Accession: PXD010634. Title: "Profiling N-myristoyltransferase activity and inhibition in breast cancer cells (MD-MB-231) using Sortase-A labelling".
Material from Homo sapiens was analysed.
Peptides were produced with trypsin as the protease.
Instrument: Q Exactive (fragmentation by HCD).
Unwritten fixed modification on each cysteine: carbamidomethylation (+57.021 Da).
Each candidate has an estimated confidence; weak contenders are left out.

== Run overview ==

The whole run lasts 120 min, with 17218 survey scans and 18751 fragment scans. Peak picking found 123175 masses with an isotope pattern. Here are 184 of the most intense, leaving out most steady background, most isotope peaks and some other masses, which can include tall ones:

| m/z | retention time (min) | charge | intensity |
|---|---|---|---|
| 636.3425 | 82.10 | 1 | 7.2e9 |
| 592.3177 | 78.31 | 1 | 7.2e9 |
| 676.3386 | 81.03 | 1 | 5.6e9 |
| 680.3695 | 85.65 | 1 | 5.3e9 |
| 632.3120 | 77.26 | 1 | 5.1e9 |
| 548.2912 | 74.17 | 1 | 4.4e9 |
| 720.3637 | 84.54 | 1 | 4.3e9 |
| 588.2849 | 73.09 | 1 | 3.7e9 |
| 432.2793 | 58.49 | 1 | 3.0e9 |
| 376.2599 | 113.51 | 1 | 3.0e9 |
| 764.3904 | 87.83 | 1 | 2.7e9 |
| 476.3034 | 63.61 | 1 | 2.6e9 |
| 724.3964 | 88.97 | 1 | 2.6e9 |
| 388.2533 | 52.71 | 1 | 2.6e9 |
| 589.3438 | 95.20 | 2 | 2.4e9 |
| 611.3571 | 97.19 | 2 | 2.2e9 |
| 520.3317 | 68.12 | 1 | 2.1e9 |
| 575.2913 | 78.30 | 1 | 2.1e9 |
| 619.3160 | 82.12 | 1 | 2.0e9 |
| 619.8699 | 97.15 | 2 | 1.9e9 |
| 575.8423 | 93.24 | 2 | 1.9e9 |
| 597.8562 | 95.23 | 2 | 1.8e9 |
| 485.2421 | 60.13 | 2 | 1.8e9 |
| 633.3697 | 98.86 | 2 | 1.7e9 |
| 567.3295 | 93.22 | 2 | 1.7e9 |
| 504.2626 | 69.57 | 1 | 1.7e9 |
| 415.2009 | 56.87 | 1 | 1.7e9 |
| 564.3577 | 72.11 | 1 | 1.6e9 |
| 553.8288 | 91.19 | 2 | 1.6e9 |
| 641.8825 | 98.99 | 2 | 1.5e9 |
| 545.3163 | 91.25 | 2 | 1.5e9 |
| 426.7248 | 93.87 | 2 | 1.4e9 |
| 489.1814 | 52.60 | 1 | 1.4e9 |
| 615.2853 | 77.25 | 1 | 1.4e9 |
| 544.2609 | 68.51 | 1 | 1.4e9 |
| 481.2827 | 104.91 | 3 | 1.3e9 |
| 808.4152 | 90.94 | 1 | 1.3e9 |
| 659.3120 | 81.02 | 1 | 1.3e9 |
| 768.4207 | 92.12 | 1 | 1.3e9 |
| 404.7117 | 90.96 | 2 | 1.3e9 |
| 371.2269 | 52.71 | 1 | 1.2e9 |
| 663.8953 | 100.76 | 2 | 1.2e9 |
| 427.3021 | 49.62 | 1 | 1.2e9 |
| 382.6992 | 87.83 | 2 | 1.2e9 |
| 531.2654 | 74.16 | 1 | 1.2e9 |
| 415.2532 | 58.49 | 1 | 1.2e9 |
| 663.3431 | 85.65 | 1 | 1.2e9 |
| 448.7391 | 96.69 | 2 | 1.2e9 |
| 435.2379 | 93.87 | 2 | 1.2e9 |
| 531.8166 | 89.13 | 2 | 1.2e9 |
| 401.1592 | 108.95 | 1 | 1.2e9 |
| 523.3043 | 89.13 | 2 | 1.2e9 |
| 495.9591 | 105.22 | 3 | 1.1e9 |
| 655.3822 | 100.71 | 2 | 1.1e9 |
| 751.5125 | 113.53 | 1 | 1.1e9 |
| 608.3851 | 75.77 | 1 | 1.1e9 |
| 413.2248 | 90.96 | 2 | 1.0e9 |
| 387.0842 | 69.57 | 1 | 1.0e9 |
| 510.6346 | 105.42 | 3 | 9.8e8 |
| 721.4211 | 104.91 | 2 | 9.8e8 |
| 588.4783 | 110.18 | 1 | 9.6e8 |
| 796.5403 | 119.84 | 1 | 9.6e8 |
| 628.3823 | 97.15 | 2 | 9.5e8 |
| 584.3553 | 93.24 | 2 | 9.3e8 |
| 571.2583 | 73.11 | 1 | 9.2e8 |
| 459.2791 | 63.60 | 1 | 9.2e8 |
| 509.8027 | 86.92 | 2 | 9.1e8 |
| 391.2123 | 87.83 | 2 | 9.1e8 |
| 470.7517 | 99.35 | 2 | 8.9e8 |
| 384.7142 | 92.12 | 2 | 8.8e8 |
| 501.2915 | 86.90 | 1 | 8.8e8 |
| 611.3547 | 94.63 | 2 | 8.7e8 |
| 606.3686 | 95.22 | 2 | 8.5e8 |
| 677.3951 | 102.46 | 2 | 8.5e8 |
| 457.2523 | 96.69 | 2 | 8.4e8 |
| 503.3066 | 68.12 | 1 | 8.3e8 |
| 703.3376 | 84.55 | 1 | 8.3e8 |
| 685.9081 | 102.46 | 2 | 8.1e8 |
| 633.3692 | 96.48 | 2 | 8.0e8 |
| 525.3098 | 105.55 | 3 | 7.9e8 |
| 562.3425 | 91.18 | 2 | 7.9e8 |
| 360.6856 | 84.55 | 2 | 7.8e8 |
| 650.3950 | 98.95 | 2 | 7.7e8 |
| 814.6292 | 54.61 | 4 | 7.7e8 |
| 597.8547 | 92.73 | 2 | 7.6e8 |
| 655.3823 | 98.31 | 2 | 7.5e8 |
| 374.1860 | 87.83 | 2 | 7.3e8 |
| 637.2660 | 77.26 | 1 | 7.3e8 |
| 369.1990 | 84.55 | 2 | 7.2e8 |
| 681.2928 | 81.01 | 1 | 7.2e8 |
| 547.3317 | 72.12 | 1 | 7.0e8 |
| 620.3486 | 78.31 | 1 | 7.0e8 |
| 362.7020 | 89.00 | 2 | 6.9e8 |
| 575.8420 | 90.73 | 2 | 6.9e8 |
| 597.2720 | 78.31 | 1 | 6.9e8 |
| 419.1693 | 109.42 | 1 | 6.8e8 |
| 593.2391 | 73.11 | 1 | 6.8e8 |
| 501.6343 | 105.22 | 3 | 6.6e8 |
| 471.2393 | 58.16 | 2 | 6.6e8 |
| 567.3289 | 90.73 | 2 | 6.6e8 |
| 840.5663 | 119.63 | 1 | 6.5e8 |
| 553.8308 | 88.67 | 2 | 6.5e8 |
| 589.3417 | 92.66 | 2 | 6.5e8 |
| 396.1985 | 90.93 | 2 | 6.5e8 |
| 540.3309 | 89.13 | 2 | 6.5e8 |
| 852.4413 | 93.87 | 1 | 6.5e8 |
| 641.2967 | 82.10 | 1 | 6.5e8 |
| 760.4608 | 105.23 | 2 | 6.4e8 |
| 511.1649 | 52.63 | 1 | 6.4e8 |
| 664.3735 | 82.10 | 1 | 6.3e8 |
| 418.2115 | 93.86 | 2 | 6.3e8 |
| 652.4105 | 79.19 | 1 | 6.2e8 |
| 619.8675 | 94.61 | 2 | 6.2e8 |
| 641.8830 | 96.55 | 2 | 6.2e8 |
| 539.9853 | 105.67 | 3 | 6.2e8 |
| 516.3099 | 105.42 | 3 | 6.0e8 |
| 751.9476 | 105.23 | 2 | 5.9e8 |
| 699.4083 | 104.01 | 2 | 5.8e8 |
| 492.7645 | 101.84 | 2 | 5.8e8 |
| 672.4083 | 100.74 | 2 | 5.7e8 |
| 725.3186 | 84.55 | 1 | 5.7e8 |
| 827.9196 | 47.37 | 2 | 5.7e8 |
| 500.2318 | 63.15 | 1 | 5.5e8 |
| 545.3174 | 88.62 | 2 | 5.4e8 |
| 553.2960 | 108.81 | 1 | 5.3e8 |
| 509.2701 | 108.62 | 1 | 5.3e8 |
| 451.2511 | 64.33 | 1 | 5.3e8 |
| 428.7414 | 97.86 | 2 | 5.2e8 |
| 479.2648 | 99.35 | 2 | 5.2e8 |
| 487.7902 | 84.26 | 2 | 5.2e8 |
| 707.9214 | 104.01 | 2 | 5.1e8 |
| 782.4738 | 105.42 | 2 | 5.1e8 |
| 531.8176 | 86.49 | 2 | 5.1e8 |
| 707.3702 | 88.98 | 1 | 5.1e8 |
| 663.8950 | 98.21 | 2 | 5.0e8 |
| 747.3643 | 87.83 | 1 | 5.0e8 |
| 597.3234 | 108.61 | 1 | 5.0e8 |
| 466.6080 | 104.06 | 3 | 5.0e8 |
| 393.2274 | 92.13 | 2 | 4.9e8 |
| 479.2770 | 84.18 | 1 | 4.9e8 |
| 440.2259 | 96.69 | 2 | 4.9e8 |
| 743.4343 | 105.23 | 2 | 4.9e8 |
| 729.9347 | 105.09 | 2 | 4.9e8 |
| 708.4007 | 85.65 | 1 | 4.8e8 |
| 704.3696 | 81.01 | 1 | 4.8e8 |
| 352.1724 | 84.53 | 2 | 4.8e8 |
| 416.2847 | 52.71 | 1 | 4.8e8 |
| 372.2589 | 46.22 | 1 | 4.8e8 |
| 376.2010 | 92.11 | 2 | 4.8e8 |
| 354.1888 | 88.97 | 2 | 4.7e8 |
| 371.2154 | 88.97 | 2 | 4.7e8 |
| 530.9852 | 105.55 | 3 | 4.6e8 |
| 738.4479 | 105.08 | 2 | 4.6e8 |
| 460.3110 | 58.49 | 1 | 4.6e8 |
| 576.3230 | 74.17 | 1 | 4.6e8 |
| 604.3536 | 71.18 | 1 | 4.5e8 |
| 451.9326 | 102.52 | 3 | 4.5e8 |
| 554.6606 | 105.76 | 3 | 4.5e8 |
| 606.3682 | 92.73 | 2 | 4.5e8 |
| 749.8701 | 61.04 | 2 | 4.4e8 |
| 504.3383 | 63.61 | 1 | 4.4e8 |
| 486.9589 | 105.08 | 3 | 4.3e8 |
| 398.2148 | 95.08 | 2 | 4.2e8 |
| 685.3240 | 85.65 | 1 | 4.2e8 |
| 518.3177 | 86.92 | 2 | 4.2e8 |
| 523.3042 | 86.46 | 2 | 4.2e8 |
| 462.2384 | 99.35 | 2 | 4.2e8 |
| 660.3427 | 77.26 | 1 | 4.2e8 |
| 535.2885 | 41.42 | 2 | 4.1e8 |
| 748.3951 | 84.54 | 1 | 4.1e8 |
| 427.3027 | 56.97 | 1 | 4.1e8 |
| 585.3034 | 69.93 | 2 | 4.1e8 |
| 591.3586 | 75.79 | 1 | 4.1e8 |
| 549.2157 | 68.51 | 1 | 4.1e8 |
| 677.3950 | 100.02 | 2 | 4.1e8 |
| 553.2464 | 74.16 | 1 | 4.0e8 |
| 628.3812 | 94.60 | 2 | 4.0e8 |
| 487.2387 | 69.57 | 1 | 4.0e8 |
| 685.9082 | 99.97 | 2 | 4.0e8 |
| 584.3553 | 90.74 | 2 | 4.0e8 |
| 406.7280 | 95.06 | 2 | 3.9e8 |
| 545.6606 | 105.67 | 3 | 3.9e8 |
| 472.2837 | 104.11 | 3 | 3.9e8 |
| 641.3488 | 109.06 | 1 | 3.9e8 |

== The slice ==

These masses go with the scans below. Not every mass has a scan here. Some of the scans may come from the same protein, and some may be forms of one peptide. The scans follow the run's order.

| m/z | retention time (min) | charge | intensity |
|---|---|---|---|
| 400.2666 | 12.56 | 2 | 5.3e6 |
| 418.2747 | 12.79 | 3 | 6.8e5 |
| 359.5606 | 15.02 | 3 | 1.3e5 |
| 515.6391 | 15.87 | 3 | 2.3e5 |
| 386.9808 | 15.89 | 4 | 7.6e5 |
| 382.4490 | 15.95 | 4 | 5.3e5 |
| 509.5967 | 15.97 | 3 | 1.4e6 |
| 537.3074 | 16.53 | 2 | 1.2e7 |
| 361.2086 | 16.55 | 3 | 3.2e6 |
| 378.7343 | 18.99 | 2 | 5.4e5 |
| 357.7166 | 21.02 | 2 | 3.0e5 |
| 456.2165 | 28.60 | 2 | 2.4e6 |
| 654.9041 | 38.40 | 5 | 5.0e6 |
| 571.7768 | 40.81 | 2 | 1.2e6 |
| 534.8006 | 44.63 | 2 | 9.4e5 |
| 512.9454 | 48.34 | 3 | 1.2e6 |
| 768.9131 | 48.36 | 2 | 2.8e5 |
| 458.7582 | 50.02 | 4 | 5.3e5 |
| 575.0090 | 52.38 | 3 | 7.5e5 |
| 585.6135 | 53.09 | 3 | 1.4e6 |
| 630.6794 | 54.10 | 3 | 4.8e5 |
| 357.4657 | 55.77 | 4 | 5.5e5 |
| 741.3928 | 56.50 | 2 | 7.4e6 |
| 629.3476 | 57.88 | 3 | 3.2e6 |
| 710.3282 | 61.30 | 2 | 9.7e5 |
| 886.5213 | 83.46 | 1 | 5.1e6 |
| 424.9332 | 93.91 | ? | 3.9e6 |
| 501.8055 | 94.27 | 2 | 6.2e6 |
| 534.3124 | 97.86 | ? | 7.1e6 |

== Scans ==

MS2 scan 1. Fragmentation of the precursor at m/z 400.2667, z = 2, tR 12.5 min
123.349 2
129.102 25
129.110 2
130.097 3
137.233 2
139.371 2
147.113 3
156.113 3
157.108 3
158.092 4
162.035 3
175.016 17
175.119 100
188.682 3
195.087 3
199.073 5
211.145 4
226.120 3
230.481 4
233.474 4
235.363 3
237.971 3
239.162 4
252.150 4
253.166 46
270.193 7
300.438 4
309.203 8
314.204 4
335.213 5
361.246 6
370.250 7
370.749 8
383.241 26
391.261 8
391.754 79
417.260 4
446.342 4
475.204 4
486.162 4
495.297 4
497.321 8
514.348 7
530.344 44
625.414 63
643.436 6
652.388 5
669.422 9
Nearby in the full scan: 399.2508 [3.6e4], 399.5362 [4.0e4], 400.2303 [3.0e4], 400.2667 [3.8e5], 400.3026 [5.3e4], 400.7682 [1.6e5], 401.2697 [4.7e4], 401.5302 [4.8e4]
Peak assignments: y1 +R = 175.12; y4 +GKG = 417.26; y5 +L = 530.34; y6 +L = 643.44; b2 +RL = 270.19; b6 = 625.41; y1-18 = 157.11; y1-17 = 158.09; b2-17 = 253.17; prec-18^2 = 391.26; prec-17^2 = 391.75
ID: RLLGKGR (0.70)

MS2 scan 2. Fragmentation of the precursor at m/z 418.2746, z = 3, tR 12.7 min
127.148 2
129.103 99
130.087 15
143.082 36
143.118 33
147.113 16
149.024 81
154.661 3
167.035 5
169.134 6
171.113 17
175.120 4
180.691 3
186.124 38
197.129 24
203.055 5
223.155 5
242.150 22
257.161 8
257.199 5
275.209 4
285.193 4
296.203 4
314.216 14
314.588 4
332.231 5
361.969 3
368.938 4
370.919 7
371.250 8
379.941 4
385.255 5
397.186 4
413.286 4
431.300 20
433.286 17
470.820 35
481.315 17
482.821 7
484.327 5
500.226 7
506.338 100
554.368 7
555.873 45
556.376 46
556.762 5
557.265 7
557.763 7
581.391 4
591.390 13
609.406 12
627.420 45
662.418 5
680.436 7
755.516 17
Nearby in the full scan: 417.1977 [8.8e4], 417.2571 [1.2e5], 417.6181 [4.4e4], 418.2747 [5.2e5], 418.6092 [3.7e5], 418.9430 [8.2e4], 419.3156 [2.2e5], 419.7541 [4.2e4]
Peak assignments: y1 +K = 147.11; y2 +K = 275.21; y3 +G = 332.23; y4 +V = 431.30; y6 +PV = 627.42; y6^2 = 314.22; y7 +K = 755.52; y9^2 +GK = 470.82; y10^2 +A = 506.34; y11^2 +V = 555.87; y11^3 = 370.92; y12^2 +A = 591.39; b2 +AA = 143.08; b3 +V = 242.15; y1-18 = 129.10; y1-17 = 130.09; y2-18 = 257.20; y4-18 = 413.29; int. AV-28 = 143.12; int. PV-28 = 169.13; int. AV = 171.11; int. GK = 186.12; int. PV = 197.13; int. AGK = 257.16; int. VGK = 285.19; int. AGKK = 385.26; int. PVVGK = 481.32; y11^3+i = 371.25; y11^2+i = 556.38
ID: AAVAGKKPVVGKK (0.99)

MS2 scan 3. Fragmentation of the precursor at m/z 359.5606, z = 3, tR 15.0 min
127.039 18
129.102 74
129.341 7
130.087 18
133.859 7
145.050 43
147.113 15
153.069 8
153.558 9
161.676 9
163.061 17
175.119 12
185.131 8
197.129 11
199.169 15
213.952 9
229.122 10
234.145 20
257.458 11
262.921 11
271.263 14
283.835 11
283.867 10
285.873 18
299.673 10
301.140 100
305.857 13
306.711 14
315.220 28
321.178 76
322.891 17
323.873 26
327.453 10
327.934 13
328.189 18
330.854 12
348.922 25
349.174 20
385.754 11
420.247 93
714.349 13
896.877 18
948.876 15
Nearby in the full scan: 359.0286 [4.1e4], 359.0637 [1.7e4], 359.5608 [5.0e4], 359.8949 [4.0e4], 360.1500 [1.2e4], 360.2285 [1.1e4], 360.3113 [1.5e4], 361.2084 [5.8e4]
Peak assignments: y1 +K = 147.11; y2 +S = 234.15; y3 +S = 321.18; y4 +V = 420.25; b2^2 +KK = 129.10; y1-17 = 130.09
ID: KKISTVVSSK (0.99)

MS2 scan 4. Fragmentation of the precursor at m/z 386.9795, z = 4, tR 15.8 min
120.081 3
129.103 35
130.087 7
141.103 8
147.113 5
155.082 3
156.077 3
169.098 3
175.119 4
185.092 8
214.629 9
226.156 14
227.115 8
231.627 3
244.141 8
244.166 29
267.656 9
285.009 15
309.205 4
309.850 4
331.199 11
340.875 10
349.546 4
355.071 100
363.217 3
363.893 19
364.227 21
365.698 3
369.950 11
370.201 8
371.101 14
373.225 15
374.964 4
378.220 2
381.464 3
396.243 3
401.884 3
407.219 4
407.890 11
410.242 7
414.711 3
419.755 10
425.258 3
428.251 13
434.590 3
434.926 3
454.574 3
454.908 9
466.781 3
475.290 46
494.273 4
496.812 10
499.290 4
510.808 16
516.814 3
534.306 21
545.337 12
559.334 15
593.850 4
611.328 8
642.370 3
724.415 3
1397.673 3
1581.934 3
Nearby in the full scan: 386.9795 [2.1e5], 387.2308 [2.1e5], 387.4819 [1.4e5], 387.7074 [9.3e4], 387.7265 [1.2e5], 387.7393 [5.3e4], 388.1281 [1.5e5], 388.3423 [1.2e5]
Peak assignments: y1 +K = 147.11; y2 +P = 244.17; y3 +S = 331.20; y4 +P = 428.25; y4^2 = 214.63; y5 +A = 499.29; b2 +SR = 244.14; b8^2 = 475.29; b9^3 +P = 349.55; b10^2 +A = 559.33; b10^3 = 373.23; b12^3 +PS = 434.59; y1-18 = 129.10; y1-17 = 130.09; y2-18 = 226.16; y4-18 = 410.24; b2-17 = 227.12; b8-17^2 = 466.78; b12-18^2 = 642.37; b12^3+i = 434.93
ID: SRPQVRPKPAPSPK (0.99)

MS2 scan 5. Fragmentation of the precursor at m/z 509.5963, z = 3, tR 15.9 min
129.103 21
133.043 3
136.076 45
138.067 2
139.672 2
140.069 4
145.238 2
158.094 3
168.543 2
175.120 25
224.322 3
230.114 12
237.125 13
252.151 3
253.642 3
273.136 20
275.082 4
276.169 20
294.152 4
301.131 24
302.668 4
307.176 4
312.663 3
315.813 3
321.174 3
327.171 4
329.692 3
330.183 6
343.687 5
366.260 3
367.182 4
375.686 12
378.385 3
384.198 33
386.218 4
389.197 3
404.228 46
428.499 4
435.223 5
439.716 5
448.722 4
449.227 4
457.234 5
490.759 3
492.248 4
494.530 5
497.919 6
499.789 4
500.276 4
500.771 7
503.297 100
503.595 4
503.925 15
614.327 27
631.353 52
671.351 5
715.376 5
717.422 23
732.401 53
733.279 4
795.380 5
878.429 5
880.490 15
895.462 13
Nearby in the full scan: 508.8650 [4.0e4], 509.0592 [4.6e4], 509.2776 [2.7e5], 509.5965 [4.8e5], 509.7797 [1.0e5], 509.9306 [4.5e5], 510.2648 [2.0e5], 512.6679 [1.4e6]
Peak assignments: y1 +R = 175.12; y2 +T = 276.17; y3 +Q = 404.23; y4 +V = 503.30; y4^2 = 252.15; y5 +Q = 631.35; y6 +T = 732.40; y7 +Y = 895.46; b2^2 +KK = 129.10; b6 = 795.38; b7^2 +T = 448.72; y1-17 = 158.09; y3-18 = 386.22; y5-17 = 614.33; y5-18^2 = 307.18; y6-17 = 715.38; b6-18^2 = 389.20; b7-18 = 878.43; b7-18^2 = 439.72; prec-18^3 = 503.60; prec-17^3 = 503.93; int. TQ = 230.11; int. NC = 275.08; int. YTQV = 492.25; imm. C(cam) = 133.04; imm. Y = 136.08; b7^2+i = 449.23
ID: KKNCTYTQVQTR (0.99)

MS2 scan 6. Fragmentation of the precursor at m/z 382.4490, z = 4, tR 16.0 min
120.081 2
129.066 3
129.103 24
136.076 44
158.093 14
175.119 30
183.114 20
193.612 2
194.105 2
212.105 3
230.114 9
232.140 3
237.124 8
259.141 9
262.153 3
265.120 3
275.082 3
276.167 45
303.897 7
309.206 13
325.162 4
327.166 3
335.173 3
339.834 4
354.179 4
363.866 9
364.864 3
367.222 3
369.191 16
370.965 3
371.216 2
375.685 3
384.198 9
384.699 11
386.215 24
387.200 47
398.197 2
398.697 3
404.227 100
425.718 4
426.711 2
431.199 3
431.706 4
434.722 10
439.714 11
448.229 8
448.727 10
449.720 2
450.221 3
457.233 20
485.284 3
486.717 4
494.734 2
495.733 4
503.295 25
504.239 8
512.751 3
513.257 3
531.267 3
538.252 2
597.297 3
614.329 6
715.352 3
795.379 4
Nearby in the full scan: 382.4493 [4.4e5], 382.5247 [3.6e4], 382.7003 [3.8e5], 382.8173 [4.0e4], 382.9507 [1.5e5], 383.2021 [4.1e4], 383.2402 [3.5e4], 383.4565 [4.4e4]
Same neutral mass as scan 5, at another charge and at about the same time. The peaks in common include scan 5's b2^2, b6, b7^2, y1, y2, y3 and y4.
Peak assignments: y1 +R = 175.12; y2 +T = 276.17; y3 +Q = 404.23; y4 +V = 503.30; b2^2 +KK = 129.10; b4 +NC = 531.27; b6 +TY = 795.38; b6^2 = 398.20; b7^2 +T = 448.73; b8^2 +Q = 512.75; y1-17 = 158.09; y2-17 = 259.14; y3-18 = 386.22; y3-17 = 387.20; y3-18^2 = 193.61; y3-17^2 = 194.11; y4-18 = 485.28; y5-17 = 614.33; b4-18 = 513.26; b7-18^2 = 439.71; b8-17^2 = 504.24; int. TQ-18 = 212.11; int. TQ = 230.11; int. TY-28 = 237.12; int. TY = 265.12; int. NC = 275.08; imm. Y = 136.08
ID: KKNCTYTQVQTR (0.99)

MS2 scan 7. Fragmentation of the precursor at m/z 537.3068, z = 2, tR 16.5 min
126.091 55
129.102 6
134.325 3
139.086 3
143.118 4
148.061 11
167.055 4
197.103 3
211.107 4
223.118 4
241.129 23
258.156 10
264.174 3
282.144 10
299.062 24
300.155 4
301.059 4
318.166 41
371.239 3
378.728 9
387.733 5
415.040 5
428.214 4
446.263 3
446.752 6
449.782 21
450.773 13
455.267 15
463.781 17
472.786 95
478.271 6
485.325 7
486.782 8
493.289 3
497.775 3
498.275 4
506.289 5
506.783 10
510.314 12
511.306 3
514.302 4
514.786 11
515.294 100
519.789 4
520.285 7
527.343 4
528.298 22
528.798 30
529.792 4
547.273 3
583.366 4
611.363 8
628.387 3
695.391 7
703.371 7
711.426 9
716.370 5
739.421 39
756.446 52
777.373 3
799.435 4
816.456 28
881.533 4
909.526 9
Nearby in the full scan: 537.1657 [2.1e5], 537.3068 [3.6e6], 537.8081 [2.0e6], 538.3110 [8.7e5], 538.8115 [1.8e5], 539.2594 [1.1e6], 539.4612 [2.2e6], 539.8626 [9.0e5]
Peak assignments: y7 = 816.46; b2 +RT = 258.16; b4 +EK = 515.29; y4-17 = 455.27; y7-17 = 799.44; b2-17 = 241.13; b4-17 = 498.28; prec-18^2 = 528.30; prec-17^2 = 528.80
ID: RTEKSPSLR (0.50)

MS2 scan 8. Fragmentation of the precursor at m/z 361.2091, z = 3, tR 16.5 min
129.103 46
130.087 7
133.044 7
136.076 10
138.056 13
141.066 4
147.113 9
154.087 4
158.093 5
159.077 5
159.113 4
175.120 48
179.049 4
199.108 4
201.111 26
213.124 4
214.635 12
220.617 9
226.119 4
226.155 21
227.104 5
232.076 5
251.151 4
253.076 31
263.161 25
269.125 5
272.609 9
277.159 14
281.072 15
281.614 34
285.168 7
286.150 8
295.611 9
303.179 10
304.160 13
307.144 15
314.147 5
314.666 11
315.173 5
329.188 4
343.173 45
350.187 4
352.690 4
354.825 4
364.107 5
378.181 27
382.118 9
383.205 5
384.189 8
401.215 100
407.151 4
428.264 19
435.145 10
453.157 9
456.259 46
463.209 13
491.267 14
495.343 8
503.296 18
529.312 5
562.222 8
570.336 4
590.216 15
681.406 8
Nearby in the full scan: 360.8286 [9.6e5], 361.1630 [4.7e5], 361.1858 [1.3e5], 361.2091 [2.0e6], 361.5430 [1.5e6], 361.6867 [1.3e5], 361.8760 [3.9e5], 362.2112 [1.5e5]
Peak assignments: y1 +R = 175.12; y2 +E = 304.16; y3 +P = 401.22; y3^2 = 201.11; y4 +K = 529.31; b3 +GER = 343.17; b4 +L = 456.26; b5^2 +P = 277.16; b6 +K = 681.41; y1-17 = 158.09; y2-18 = 286.15; y3-18 = 383.21; y3-17 = 384.19; a2 = 159.08; a4 = 428.26; int. RLPK = 495.34
ID: GERLPKPER (0.99)

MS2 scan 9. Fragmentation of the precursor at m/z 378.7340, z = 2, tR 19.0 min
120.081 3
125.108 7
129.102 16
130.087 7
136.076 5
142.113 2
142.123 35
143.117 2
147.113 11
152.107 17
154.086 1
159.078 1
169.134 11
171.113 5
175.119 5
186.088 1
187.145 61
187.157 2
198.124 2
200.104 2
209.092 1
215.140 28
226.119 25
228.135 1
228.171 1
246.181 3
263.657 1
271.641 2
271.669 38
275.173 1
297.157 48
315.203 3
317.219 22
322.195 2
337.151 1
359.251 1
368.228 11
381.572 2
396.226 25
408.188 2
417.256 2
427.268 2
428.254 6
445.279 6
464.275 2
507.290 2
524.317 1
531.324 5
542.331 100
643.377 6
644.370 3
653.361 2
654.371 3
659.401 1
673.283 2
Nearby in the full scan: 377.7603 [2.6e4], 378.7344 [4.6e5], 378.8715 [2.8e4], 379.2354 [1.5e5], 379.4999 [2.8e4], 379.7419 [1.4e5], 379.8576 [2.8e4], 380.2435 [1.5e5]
Peak assignments: y1 +K = 147.11; y2 +V = 246.18; y3 +A = 317.22; y4 +Q = 445.28; y5 +P = 542.33; y5^2 = 271.67; y6 +T = 643.38; y6^2 = 322.20; b2 +LT = 215.14; y1-18 = 129.10; y1-17 = 130.09; y2-18 = 228.17; y4-18 = 427.27; y4-17 = 428.25; a2 = 187.15; int. AV-28 = 143.12; int. AV = 171.11; int. PQ-28 = 198.12; int. QA = 200.10; int. PQ = 226.12; int. PQA = 297.16; int. PQAV = 396.23
ID: LTPQAVK (0.99)

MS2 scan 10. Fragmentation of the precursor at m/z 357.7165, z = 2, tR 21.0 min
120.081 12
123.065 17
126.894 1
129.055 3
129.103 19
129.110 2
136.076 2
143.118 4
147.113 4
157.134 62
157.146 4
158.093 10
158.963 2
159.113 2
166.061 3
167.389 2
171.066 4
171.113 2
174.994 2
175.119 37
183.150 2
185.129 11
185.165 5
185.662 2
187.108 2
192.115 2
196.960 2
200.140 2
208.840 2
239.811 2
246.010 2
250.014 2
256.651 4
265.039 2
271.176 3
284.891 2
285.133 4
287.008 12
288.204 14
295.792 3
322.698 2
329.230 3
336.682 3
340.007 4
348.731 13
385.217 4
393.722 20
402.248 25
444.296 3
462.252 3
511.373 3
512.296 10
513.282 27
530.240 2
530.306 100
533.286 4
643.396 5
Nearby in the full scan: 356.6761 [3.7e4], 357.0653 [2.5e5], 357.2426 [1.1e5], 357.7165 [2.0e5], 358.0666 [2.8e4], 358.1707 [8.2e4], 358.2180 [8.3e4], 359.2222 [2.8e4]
Peak assignments: y1 +R = 175.12; y2 +L = 288.20; y5 +GGQ = 530.31; y6 +L = 643.40; b2 +AL = 185.13; y1-17 = 158.09; y2-17 = 271.18; y5-17 = 513.28; a2 = 157.13; int. LG-28 = 143.12; int. LG = 171.11
ID: ALGGQLR (0.70) or ALGNIAR (0.05)

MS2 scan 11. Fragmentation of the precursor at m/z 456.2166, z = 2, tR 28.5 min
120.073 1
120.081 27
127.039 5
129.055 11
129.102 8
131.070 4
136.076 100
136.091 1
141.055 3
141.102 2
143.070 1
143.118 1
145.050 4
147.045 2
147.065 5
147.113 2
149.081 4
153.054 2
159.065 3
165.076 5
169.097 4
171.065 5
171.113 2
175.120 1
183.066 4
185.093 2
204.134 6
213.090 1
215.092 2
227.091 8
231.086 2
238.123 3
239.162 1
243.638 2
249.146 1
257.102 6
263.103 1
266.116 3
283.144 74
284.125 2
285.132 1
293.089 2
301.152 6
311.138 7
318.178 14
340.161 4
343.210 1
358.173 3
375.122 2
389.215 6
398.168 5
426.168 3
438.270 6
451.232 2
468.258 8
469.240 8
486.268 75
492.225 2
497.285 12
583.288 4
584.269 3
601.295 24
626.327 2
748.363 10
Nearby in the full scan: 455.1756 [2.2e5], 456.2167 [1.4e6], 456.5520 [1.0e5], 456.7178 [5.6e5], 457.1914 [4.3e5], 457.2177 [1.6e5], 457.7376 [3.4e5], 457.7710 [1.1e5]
Peak assignments: y1 +K = 147.11; y2 +G = 204.13; y3 +N = 318.18; y4 +A = 389.22; y5 +P = 486.27; y5^2 = 243.64; y6 +D = 601.30; y6^2 = 301.15; y7 +F = 748.36; b2 +YF = 311.14; b3 +D = 426.17; y1-18 = 129.10; y5-17 = 469.24; y6-18 = 583.29; y6-17 = 584.27; a2 = 283.14; a3 = 398.17; int. PA-28 = 141.10; int. PA = 169.10; int. DP-28 = 185.09; int. DP = 213.09; int. FD = 263.10; int. DPA = 284.13; int. PANG = 340.16; imm. F = 120.08; imm. Y = 136.08
ID: YFDPANGK (0.99)

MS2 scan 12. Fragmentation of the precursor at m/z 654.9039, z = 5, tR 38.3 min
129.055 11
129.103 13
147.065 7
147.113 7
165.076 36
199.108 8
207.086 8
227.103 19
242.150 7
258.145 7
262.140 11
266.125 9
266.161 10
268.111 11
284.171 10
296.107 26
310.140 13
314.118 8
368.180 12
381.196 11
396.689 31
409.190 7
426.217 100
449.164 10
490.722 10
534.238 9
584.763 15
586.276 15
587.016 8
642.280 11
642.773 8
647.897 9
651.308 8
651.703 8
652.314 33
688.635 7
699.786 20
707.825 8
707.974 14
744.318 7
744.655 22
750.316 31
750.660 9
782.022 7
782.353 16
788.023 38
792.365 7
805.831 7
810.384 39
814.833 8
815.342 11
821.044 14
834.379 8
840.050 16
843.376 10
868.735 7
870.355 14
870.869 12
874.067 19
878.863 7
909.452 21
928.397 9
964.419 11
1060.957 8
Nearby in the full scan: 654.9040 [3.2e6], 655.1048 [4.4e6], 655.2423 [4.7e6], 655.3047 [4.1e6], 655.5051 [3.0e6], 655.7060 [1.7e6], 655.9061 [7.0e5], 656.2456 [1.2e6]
Peak assignments: y1 +K = 147.11; b13^2 = 707.83; y1-18 = 129.10; y2-17 = 258.15
ID: AQVCQQAEHSFAGMPCGIMDQFISLMGQK isolated at M+1 (0.35)

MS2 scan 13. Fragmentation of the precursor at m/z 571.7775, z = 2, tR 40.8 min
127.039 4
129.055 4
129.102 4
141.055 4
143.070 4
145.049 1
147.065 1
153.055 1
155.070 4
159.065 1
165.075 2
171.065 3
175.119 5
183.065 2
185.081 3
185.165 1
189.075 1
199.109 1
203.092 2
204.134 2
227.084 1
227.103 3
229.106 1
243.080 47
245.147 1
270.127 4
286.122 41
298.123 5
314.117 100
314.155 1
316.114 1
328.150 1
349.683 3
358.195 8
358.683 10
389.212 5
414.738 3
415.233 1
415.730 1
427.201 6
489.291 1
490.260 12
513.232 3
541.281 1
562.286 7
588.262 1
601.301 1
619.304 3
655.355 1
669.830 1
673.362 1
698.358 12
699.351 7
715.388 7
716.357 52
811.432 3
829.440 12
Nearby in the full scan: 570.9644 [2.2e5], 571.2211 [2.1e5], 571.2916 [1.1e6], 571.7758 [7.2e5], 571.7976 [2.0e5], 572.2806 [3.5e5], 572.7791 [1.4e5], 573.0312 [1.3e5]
Peak assignments: -
ID: no reliable match

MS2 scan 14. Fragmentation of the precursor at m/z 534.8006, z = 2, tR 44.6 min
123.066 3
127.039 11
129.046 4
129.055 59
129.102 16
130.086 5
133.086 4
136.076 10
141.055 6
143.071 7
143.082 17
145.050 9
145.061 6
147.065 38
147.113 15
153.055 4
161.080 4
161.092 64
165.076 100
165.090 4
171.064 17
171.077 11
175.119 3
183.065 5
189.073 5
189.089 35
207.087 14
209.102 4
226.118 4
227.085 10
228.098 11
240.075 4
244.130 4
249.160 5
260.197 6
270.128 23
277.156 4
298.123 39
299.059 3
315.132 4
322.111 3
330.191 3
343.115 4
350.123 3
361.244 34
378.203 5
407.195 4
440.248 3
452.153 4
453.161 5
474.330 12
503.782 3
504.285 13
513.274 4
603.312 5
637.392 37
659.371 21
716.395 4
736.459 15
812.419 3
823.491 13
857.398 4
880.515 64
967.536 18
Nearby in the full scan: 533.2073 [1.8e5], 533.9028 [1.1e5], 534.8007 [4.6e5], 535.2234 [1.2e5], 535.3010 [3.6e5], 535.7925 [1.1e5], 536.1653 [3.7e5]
Peak assignments: y1 +K = 147.11; y2 +L = 260.20; y3 +T = 361.24; y4 +I = 474.33; y5 +Y = 637.39; y6 +V = 736.46; y7 +S = 823.49; y8 +G = 880.52; y9 +S = 967.54; b2 +TS = 189.09; y1-18 = 129.10; y1-17 = 130.09; b2-18 = 171.08; b3-18 = 228.10; b4-18 = 315.13; a2 = 161.09; int. SG = 145.06; int. GSV-18 = 226.12; int. GSV = 244.13; int. YI-28 = 249.16; int. YI = 277.16; int. YIT = 378.20; int. GSVY = 407.20; imm. Y = 136.08
ID: TSGSVYITLK (0.99)

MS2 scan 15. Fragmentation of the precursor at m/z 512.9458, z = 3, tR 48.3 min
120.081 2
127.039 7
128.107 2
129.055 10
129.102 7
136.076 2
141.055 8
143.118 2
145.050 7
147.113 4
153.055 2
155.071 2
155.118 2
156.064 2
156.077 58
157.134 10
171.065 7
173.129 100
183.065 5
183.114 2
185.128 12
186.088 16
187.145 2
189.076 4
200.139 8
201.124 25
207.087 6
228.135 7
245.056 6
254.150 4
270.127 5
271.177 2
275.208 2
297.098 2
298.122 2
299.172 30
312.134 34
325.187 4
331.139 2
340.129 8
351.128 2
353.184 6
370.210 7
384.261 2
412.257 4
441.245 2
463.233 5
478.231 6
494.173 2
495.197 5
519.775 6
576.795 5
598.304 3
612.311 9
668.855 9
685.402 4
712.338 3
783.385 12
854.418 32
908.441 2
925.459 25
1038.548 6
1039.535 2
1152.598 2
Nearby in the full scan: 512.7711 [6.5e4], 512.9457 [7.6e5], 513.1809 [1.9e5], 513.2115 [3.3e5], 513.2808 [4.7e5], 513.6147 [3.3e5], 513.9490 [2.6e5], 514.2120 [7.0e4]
Peak assignments: y1 +K = 147.11; y2 +K = 275.21; y4 +CY = 598.30; y5 +N = 712.34; y6 +A = 783.39; y7 +A = 854.42; y8 +A = 925.46; y8^2 = 463.23; y9 +L = 1038.55; y9^2 = 519.78; y10 +N = 1152.60; y10^2 = 576.80; y11^2 +A = 612.31; y12^2 +I = 668.86; b2 +SL = 201.12; y1-18 = 129.10; y8-17 = 908.44; b2-18 = 183.11; a2 = 173.13; int. IA-28 = 157.13; int. IA = 185.13; int. AN = 186.09; int. NL-28 = 200.14; int. NL = 228.14; int. IAN = 299.17; int. ANLA = 370.21; int. LIAN = 412.26; imm. Y = 136.08
ID: SLIANLAAANCYKK (0.99)

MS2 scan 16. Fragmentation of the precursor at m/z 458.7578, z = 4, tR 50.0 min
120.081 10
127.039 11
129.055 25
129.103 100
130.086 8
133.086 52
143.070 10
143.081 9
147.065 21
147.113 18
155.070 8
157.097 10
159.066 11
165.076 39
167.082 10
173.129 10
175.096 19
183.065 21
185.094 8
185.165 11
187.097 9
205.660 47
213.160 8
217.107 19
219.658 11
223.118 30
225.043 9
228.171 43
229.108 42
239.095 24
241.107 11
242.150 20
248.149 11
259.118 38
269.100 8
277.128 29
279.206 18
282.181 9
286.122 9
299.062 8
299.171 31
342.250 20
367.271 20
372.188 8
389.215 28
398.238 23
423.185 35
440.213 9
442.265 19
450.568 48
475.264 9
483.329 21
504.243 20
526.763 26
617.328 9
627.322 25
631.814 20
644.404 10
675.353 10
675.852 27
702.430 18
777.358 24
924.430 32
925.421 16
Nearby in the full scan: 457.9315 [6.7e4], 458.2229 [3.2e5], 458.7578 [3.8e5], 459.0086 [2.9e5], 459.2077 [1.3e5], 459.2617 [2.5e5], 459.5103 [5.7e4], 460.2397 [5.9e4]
Peak assignments: y1 +K = 147.11; y4 +NGA = 389.22; y5 +D = 504.24; y6 +L = 617.33; y7 +C = 777.36; y8 +F = 924.43; y9^2 +K = 526.76; y12^2 +PSI = 675.35; y12^3 = 450.57; b5 = 483.33; y1-18 = 129.10; y1-17 = 130.09; y4-17 = 372.19; b6-17^2 = 282.18; int. AAV = 242.15; imm. F = 120.08
ID: IKAAVPSIKFCLDNGAK (0.99)

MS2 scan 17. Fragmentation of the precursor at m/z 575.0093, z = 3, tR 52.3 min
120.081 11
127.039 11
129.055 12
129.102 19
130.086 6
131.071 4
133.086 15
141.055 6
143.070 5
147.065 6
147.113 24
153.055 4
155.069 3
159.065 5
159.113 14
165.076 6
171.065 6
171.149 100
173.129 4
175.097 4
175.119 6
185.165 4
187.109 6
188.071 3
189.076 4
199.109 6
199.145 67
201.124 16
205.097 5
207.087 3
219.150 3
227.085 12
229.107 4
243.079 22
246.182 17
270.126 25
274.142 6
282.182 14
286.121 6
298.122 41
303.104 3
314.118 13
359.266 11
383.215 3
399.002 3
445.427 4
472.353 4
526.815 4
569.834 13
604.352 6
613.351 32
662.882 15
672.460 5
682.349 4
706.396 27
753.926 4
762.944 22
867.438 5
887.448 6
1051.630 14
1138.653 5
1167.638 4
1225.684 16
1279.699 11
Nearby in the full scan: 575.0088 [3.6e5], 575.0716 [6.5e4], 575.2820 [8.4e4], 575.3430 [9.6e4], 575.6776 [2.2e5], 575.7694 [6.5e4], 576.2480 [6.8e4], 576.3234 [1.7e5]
Peak assignments: y1 +K = 147.11; y2 +V = 246.18; y3 +L = 359.27; y4 +L = 472.35; y6 +TV = 672.46; y10 = 1051.63; y11 +S = 1138.65; y11^2 = 569.83; y12 +S = 1225.68; y12^2 = 613.35; y13^2 +V = 662.88; y14^2 +S = 706.40; y15^2 +L = 762.94; b2 +VV = 199.15; y1-18 = 129.10; y1-17 = 130.09; y12-18^2 = 604.35; y15-18^2 = 753.93; a2 = 171.15; int. SV-28 = 159.11; int. LS-28 = 173.13; int. SV = 187.11; int. LS = 201.12; int. SVS = 274.14
ID: VVLSVSSGGQHTVLLVK (0.99)

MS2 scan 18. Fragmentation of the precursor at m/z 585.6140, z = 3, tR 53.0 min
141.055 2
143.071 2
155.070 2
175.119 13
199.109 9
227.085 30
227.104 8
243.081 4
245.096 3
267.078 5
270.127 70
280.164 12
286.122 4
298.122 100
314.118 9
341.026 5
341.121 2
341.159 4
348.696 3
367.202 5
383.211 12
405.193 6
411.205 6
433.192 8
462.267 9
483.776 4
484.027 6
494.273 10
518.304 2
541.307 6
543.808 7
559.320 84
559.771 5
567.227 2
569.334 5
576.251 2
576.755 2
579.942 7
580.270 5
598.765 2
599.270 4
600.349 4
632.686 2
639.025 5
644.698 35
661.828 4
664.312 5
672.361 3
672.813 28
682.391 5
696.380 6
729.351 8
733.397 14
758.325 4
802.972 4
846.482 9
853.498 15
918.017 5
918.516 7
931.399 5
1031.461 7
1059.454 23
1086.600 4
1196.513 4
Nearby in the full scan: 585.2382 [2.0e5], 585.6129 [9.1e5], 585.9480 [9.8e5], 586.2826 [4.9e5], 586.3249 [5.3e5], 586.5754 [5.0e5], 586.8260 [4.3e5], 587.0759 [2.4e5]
Peak assignments: -
ID: none found

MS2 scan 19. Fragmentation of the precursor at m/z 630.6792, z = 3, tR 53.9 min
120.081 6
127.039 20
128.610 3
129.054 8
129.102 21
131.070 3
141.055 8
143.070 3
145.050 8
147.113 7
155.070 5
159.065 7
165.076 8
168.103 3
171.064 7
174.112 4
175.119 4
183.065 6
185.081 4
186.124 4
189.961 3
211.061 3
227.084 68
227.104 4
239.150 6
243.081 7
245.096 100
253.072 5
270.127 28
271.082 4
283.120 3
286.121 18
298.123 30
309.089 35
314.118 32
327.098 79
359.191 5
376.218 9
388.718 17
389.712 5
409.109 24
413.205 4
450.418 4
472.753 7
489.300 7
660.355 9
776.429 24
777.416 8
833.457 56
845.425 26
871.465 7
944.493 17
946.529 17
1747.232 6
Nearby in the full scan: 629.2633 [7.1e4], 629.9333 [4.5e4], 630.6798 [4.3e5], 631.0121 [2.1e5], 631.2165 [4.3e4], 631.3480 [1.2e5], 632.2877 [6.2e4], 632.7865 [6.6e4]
Peak assignments: y1 +K = 147.11; y3 +QT = 376.22; y4 +I = 489.30; y6 +PW(kyn) = 776.43; y6^2 = 388.72; y7 +G = 833.46; y8 +I = 946.53; b8 = 845.43; b9 +V = 944.49; b9^2 = 472.75; y1-18 = 129.10; y3-17 = 359.19; b2-18 = 239.15; b2-18^2 = 120.08
ID: KQFGAQANVIGPW(kyn)IQTK (0.90)

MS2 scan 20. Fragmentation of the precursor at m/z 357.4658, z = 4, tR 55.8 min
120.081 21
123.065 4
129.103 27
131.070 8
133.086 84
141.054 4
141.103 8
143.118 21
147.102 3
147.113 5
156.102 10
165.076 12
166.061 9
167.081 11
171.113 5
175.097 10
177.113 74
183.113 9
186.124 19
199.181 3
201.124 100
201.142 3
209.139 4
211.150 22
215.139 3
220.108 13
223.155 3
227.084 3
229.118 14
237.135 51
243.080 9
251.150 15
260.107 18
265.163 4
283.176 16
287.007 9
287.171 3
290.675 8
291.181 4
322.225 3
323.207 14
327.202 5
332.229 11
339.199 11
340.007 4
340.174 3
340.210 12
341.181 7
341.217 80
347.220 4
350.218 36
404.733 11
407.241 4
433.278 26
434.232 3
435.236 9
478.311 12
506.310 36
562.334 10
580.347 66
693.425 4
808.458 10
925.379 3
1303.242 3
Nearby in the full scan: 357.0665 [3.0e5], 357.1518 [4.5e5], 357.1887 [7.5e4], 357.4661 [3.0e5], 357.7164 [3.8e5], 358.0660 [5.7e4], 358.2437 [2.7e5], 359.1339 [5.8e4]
Peak assignments: y1 +K = 147.11; y3 +GK = 332.23; y4 +T = 433.28; y5 +F = 580.35; y5^2 = 290.68; y6 +I = 693.43; y6^2 = 347.22; y7 +D = 808.46; y7^2 = 404.73; b2 +VH = 237.14; b3 +L = 350.22; b5 +VG = 506.31; y1-18 = 129.10; y5-18 = 562.33; a2 = 209.14; a3 = 322.23; a5 = 478.31; int. TGK = 287.17; int. HLVG = 407.24; imm. F = 120.08
ID: VHLVGIDIFTGKK (0.99)

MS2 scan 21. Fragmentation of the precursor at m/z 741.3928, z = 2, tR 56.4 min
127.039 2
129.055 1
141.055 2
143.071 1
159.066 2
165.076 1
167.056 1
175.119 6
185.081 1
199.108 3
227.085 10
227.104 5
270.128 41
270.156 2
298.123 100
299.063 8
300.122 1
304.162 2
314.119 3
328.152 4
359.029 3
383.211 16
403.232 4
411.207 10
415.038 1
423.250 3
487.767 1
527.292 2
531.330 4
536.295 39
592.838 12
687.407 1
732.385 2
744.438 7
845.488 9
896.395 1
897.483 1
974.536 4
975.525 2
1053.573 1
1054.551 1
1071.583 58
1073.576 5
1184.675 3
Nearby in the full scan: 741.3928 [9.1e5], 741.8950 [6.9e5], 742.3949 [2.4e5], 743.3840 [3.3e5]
Peak assignments: y1 +R = 175.12; y10 = 1071.58; y10^2 = 536.30; y11 +L = 1184.68; y11^2 = 592.84; b2 +(pyro)-QW = 298.12; b3 +L = 411.21; y10-18 = 1053.57; y10-17 = 1054.55; y10-18^2 = 527.29; b9-18^2 = 487.77; a2 = 270.13; a3 = 383.21; prec-18^2 = 732.39
ID: (pyro)-QWLSATKPPLSDR (0.55)

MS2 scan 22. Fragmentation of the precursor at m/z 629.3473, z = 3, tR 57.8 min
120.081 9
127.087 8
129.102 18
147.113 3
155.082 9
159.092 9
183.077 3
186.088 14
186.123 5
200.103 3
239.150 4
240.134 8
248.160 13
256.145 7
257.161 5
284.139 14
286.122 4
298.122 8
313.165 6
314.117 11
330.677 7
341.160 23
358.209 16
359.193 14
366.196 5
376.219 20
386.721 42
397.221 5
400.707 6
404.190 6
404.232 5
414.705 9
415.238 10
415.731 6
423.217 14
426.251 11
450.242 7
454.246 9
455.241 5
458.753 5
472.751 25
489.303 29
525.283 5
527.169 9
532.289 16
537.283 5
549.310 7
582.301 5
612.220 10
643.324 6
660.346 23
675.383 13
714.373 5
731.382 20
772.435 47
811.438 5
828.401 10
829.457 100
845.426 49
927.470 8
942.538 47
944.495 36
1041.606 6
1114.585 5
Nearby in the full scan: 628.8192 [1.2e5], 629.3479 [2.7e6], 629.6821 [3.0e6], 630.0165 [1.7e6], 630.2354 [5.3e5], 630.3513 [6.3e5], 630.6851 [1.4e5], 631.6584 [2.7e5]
Against scan 19, the neutral mass is about 4.00 Da lighter. Shared peaks include that scan's b8, b9, b9^2, y1, y3 and y4. Moved by the same mass, divided by the ion's charge: that scan's y6 to 772.44, y6^2 to 386.72, y7 to 829.46, y8 to 942.54.
Peak assignments: y1 +K = 147.11; y2 +T = 248.16; y3 +Q = 376.22; y4 +I = 489.30; y5 +W = 675.38; y6 +P = 772.44; y6^2 = 386.72; y7 +G = 829.46; y8 +I = 942.54; y9 +V = 1041.61; b2 +KQ = 257.16; b3 +F = 404.23; b5 +GA = 532.29; b6 +Q = 660.35; b6^2 = 330.68; b7 +A = 731.38; b7^2 = 366.20; b8 +N = 845.43; b8^2 = 423.22; b9 +V = 944.50; b9^2 = 472.75; y1-18 = 129.10; y3-18 = 358.21; y3-17 = 359.19; b2-18 = 239.15; b2-17 = 240.13; b2-18^2 = 120.08; b6-17 = 643.32; b8-17 = 828.40; b8-17^2 = 414.71; b9-17 = 927.47; int. GP-28 = 127.09; int. GP = 155.08; int. AN = 186.09; int. AQ = 200.10; int. PW-28 = 256.15; int. PW = 284.14; int. GPW = 341.16; int. PWI = 397.22; int. QFGA = 404.19; int. IGPW = 454.25; int. PWIQ = 525.28; imm. W = 159.09
ID: KQFGAQANVIGPWIQTK (0.99)

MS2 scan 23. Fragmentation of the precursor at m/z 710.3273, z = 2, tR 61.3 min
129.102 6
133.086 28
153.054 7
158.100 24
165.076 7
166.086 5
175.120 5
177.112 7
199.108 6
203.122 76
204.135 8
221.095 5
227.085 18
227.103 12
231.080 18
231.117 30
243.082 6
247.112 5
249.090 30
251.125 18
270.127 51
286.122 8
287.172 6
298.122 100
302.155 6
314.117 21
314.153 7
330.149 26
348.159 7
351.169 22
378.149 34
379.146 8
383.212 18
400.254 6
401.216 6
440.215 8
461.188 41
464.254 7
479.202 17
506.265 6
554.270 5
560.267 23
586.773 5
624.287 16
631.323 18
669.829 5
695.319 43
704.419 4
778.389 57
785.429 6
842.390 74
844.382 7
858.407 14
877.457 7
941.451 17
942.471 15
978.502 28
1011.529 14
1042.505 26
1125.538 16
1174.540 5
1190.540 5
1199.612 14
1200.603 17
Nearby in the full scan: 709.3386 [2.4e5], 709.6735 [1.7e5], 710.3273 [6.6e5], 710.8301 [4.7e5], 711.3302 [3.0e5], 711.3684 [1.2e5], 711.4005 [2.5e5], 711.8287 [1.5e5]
Peak assignments: y2 +GK = 204.14; y3 +M(ox) = 351.17; y4 +L = 464.25; y5 +C = 624.29; y6 +A = 695.32; y6^2 = 348.16; y7 +F = 842.39; y8 +V = 941.45; y9 +T = 1042.51; b2 +MV = 231.12; b3 +M(ox) = 378.15; b4 +T = 479.20; y1-18 = 129.10; y3-64 = 287.17; y4-64 = 400.25; y6-64 = 631.32; y7-64 = 778.39; y8-64 = 877.46; y9-64 = 978.50; y10-64 = 1125.54; b3-64 = 314.15; b4-18 = 461.19; a2 = 203.12; int. FAC = 379.15
ID: MVM(ox)TVFACLM(ox)GK (0.85) or M(ox)VMTVFACLM(ox)GK (0.10)

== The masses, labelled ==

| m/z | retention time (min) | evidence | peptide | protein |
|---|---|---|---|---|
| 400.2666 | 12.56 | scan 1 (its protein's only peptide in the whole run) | RLLGKGR (uncertain) | OR2C1, if the peptide is right (rests on one peptide) |
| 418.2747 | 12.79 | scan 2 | AAVAGKKPVVGKK | RPL4 |
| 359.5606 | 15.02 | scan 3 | KKISTVVSSK | SRP14 |
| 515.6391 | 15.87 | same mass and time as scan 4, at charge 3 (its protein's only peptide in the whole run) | SRPQVRPKPAPSPK | SH3PXD2B (rests on one peptide) |
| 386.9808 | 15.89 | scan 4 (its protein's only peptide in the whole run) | SRPQVRPKPAPSPK | SH3PXD2B (rests on one peptide) |
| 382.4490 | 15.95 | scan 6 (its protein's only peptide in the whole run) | KKNCTYTQVQTR | TCEA1 (or a close relative) (rests on one peptide) |
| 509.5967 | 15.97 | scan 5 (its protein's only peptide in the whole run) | KKNCTYTQVQTR | TCEA1 (or a close relative) (rests on one peptide) |
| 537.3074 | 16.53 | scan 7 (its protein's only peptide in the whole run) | RTEKSPSLR (uncertain) | KNOP1, if the peptide is right (rests on one peptide) |
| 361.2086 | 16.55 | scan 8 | GERLPKPER | ACTN4 |
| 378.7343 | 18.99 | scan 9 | LTPQAVK | EIF2S1 |
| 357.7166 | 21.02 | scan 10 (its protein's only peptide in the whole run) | ALGGQLR (uncertain) | SLC45A1, if the peptide is right (rests on one peptide) |
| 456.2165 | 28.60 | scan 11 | YFDPANGK | EEF2 |
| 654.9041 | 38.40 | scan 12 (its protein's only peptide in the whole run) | AQVCQQAEHSFAGMPCGIMDQFISLMGQK isolated at M+1 (only a guess) | GALK1, if the peptide is right (rests on one peptide) |
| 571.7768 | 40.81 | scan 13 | not assigned | - |
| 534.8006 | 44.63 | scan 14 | TSGSVYITLK | SRP14 |
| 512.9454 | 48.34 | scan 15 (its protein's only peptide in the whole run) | SLIANLAAANCYKK | ADK (rests on one peptide) |
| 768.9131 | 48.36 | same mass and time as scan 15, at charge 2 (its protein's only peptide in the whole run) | SLIANLAAANCYKK | ADK (rests on one peptide) |
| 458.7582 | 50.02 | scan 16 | IKAAVPSIKFCLDNGAK | PGK1 |
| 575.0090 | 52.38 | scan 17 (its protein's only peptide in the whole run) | VVLSVSSGGQHTVLLVK | RCC1 (rests on one peptide) |
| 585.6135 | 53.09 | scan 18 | not assigned | - |
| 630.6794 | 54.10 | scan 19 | KQFGAQANVIGPW(kyn)IQTK | ACTN1 |
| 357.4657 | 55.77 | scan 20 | VHLVGIDIFTGKK | EIF5A (or a close relative) |
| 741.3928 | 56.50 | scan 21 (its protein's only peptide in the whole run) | (pyro)-QWLSATKPPLSDR (uncertain) | EPG5, if the peptide is right (rests on one peptide) |
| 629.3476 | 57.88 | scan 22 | KQFGAQANVIGPWIQTK | ACTN1 |
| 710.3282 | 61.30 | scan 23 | MVM(ox)TVFACLM(ox)GK (site uncertain) | LCP1 (or a close relative) |
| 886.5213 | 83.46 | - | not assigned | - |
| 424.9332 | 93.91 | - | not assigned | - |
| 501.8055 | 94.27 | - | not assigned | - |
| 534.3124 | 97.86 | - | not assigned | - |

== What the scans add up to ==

- Scans 3 and 14: 2 peptides of Signal recognition particle 14 kDa protein (SRP14, P37108). These scans cover residues 22-31 and 65-74 of its 136 residues.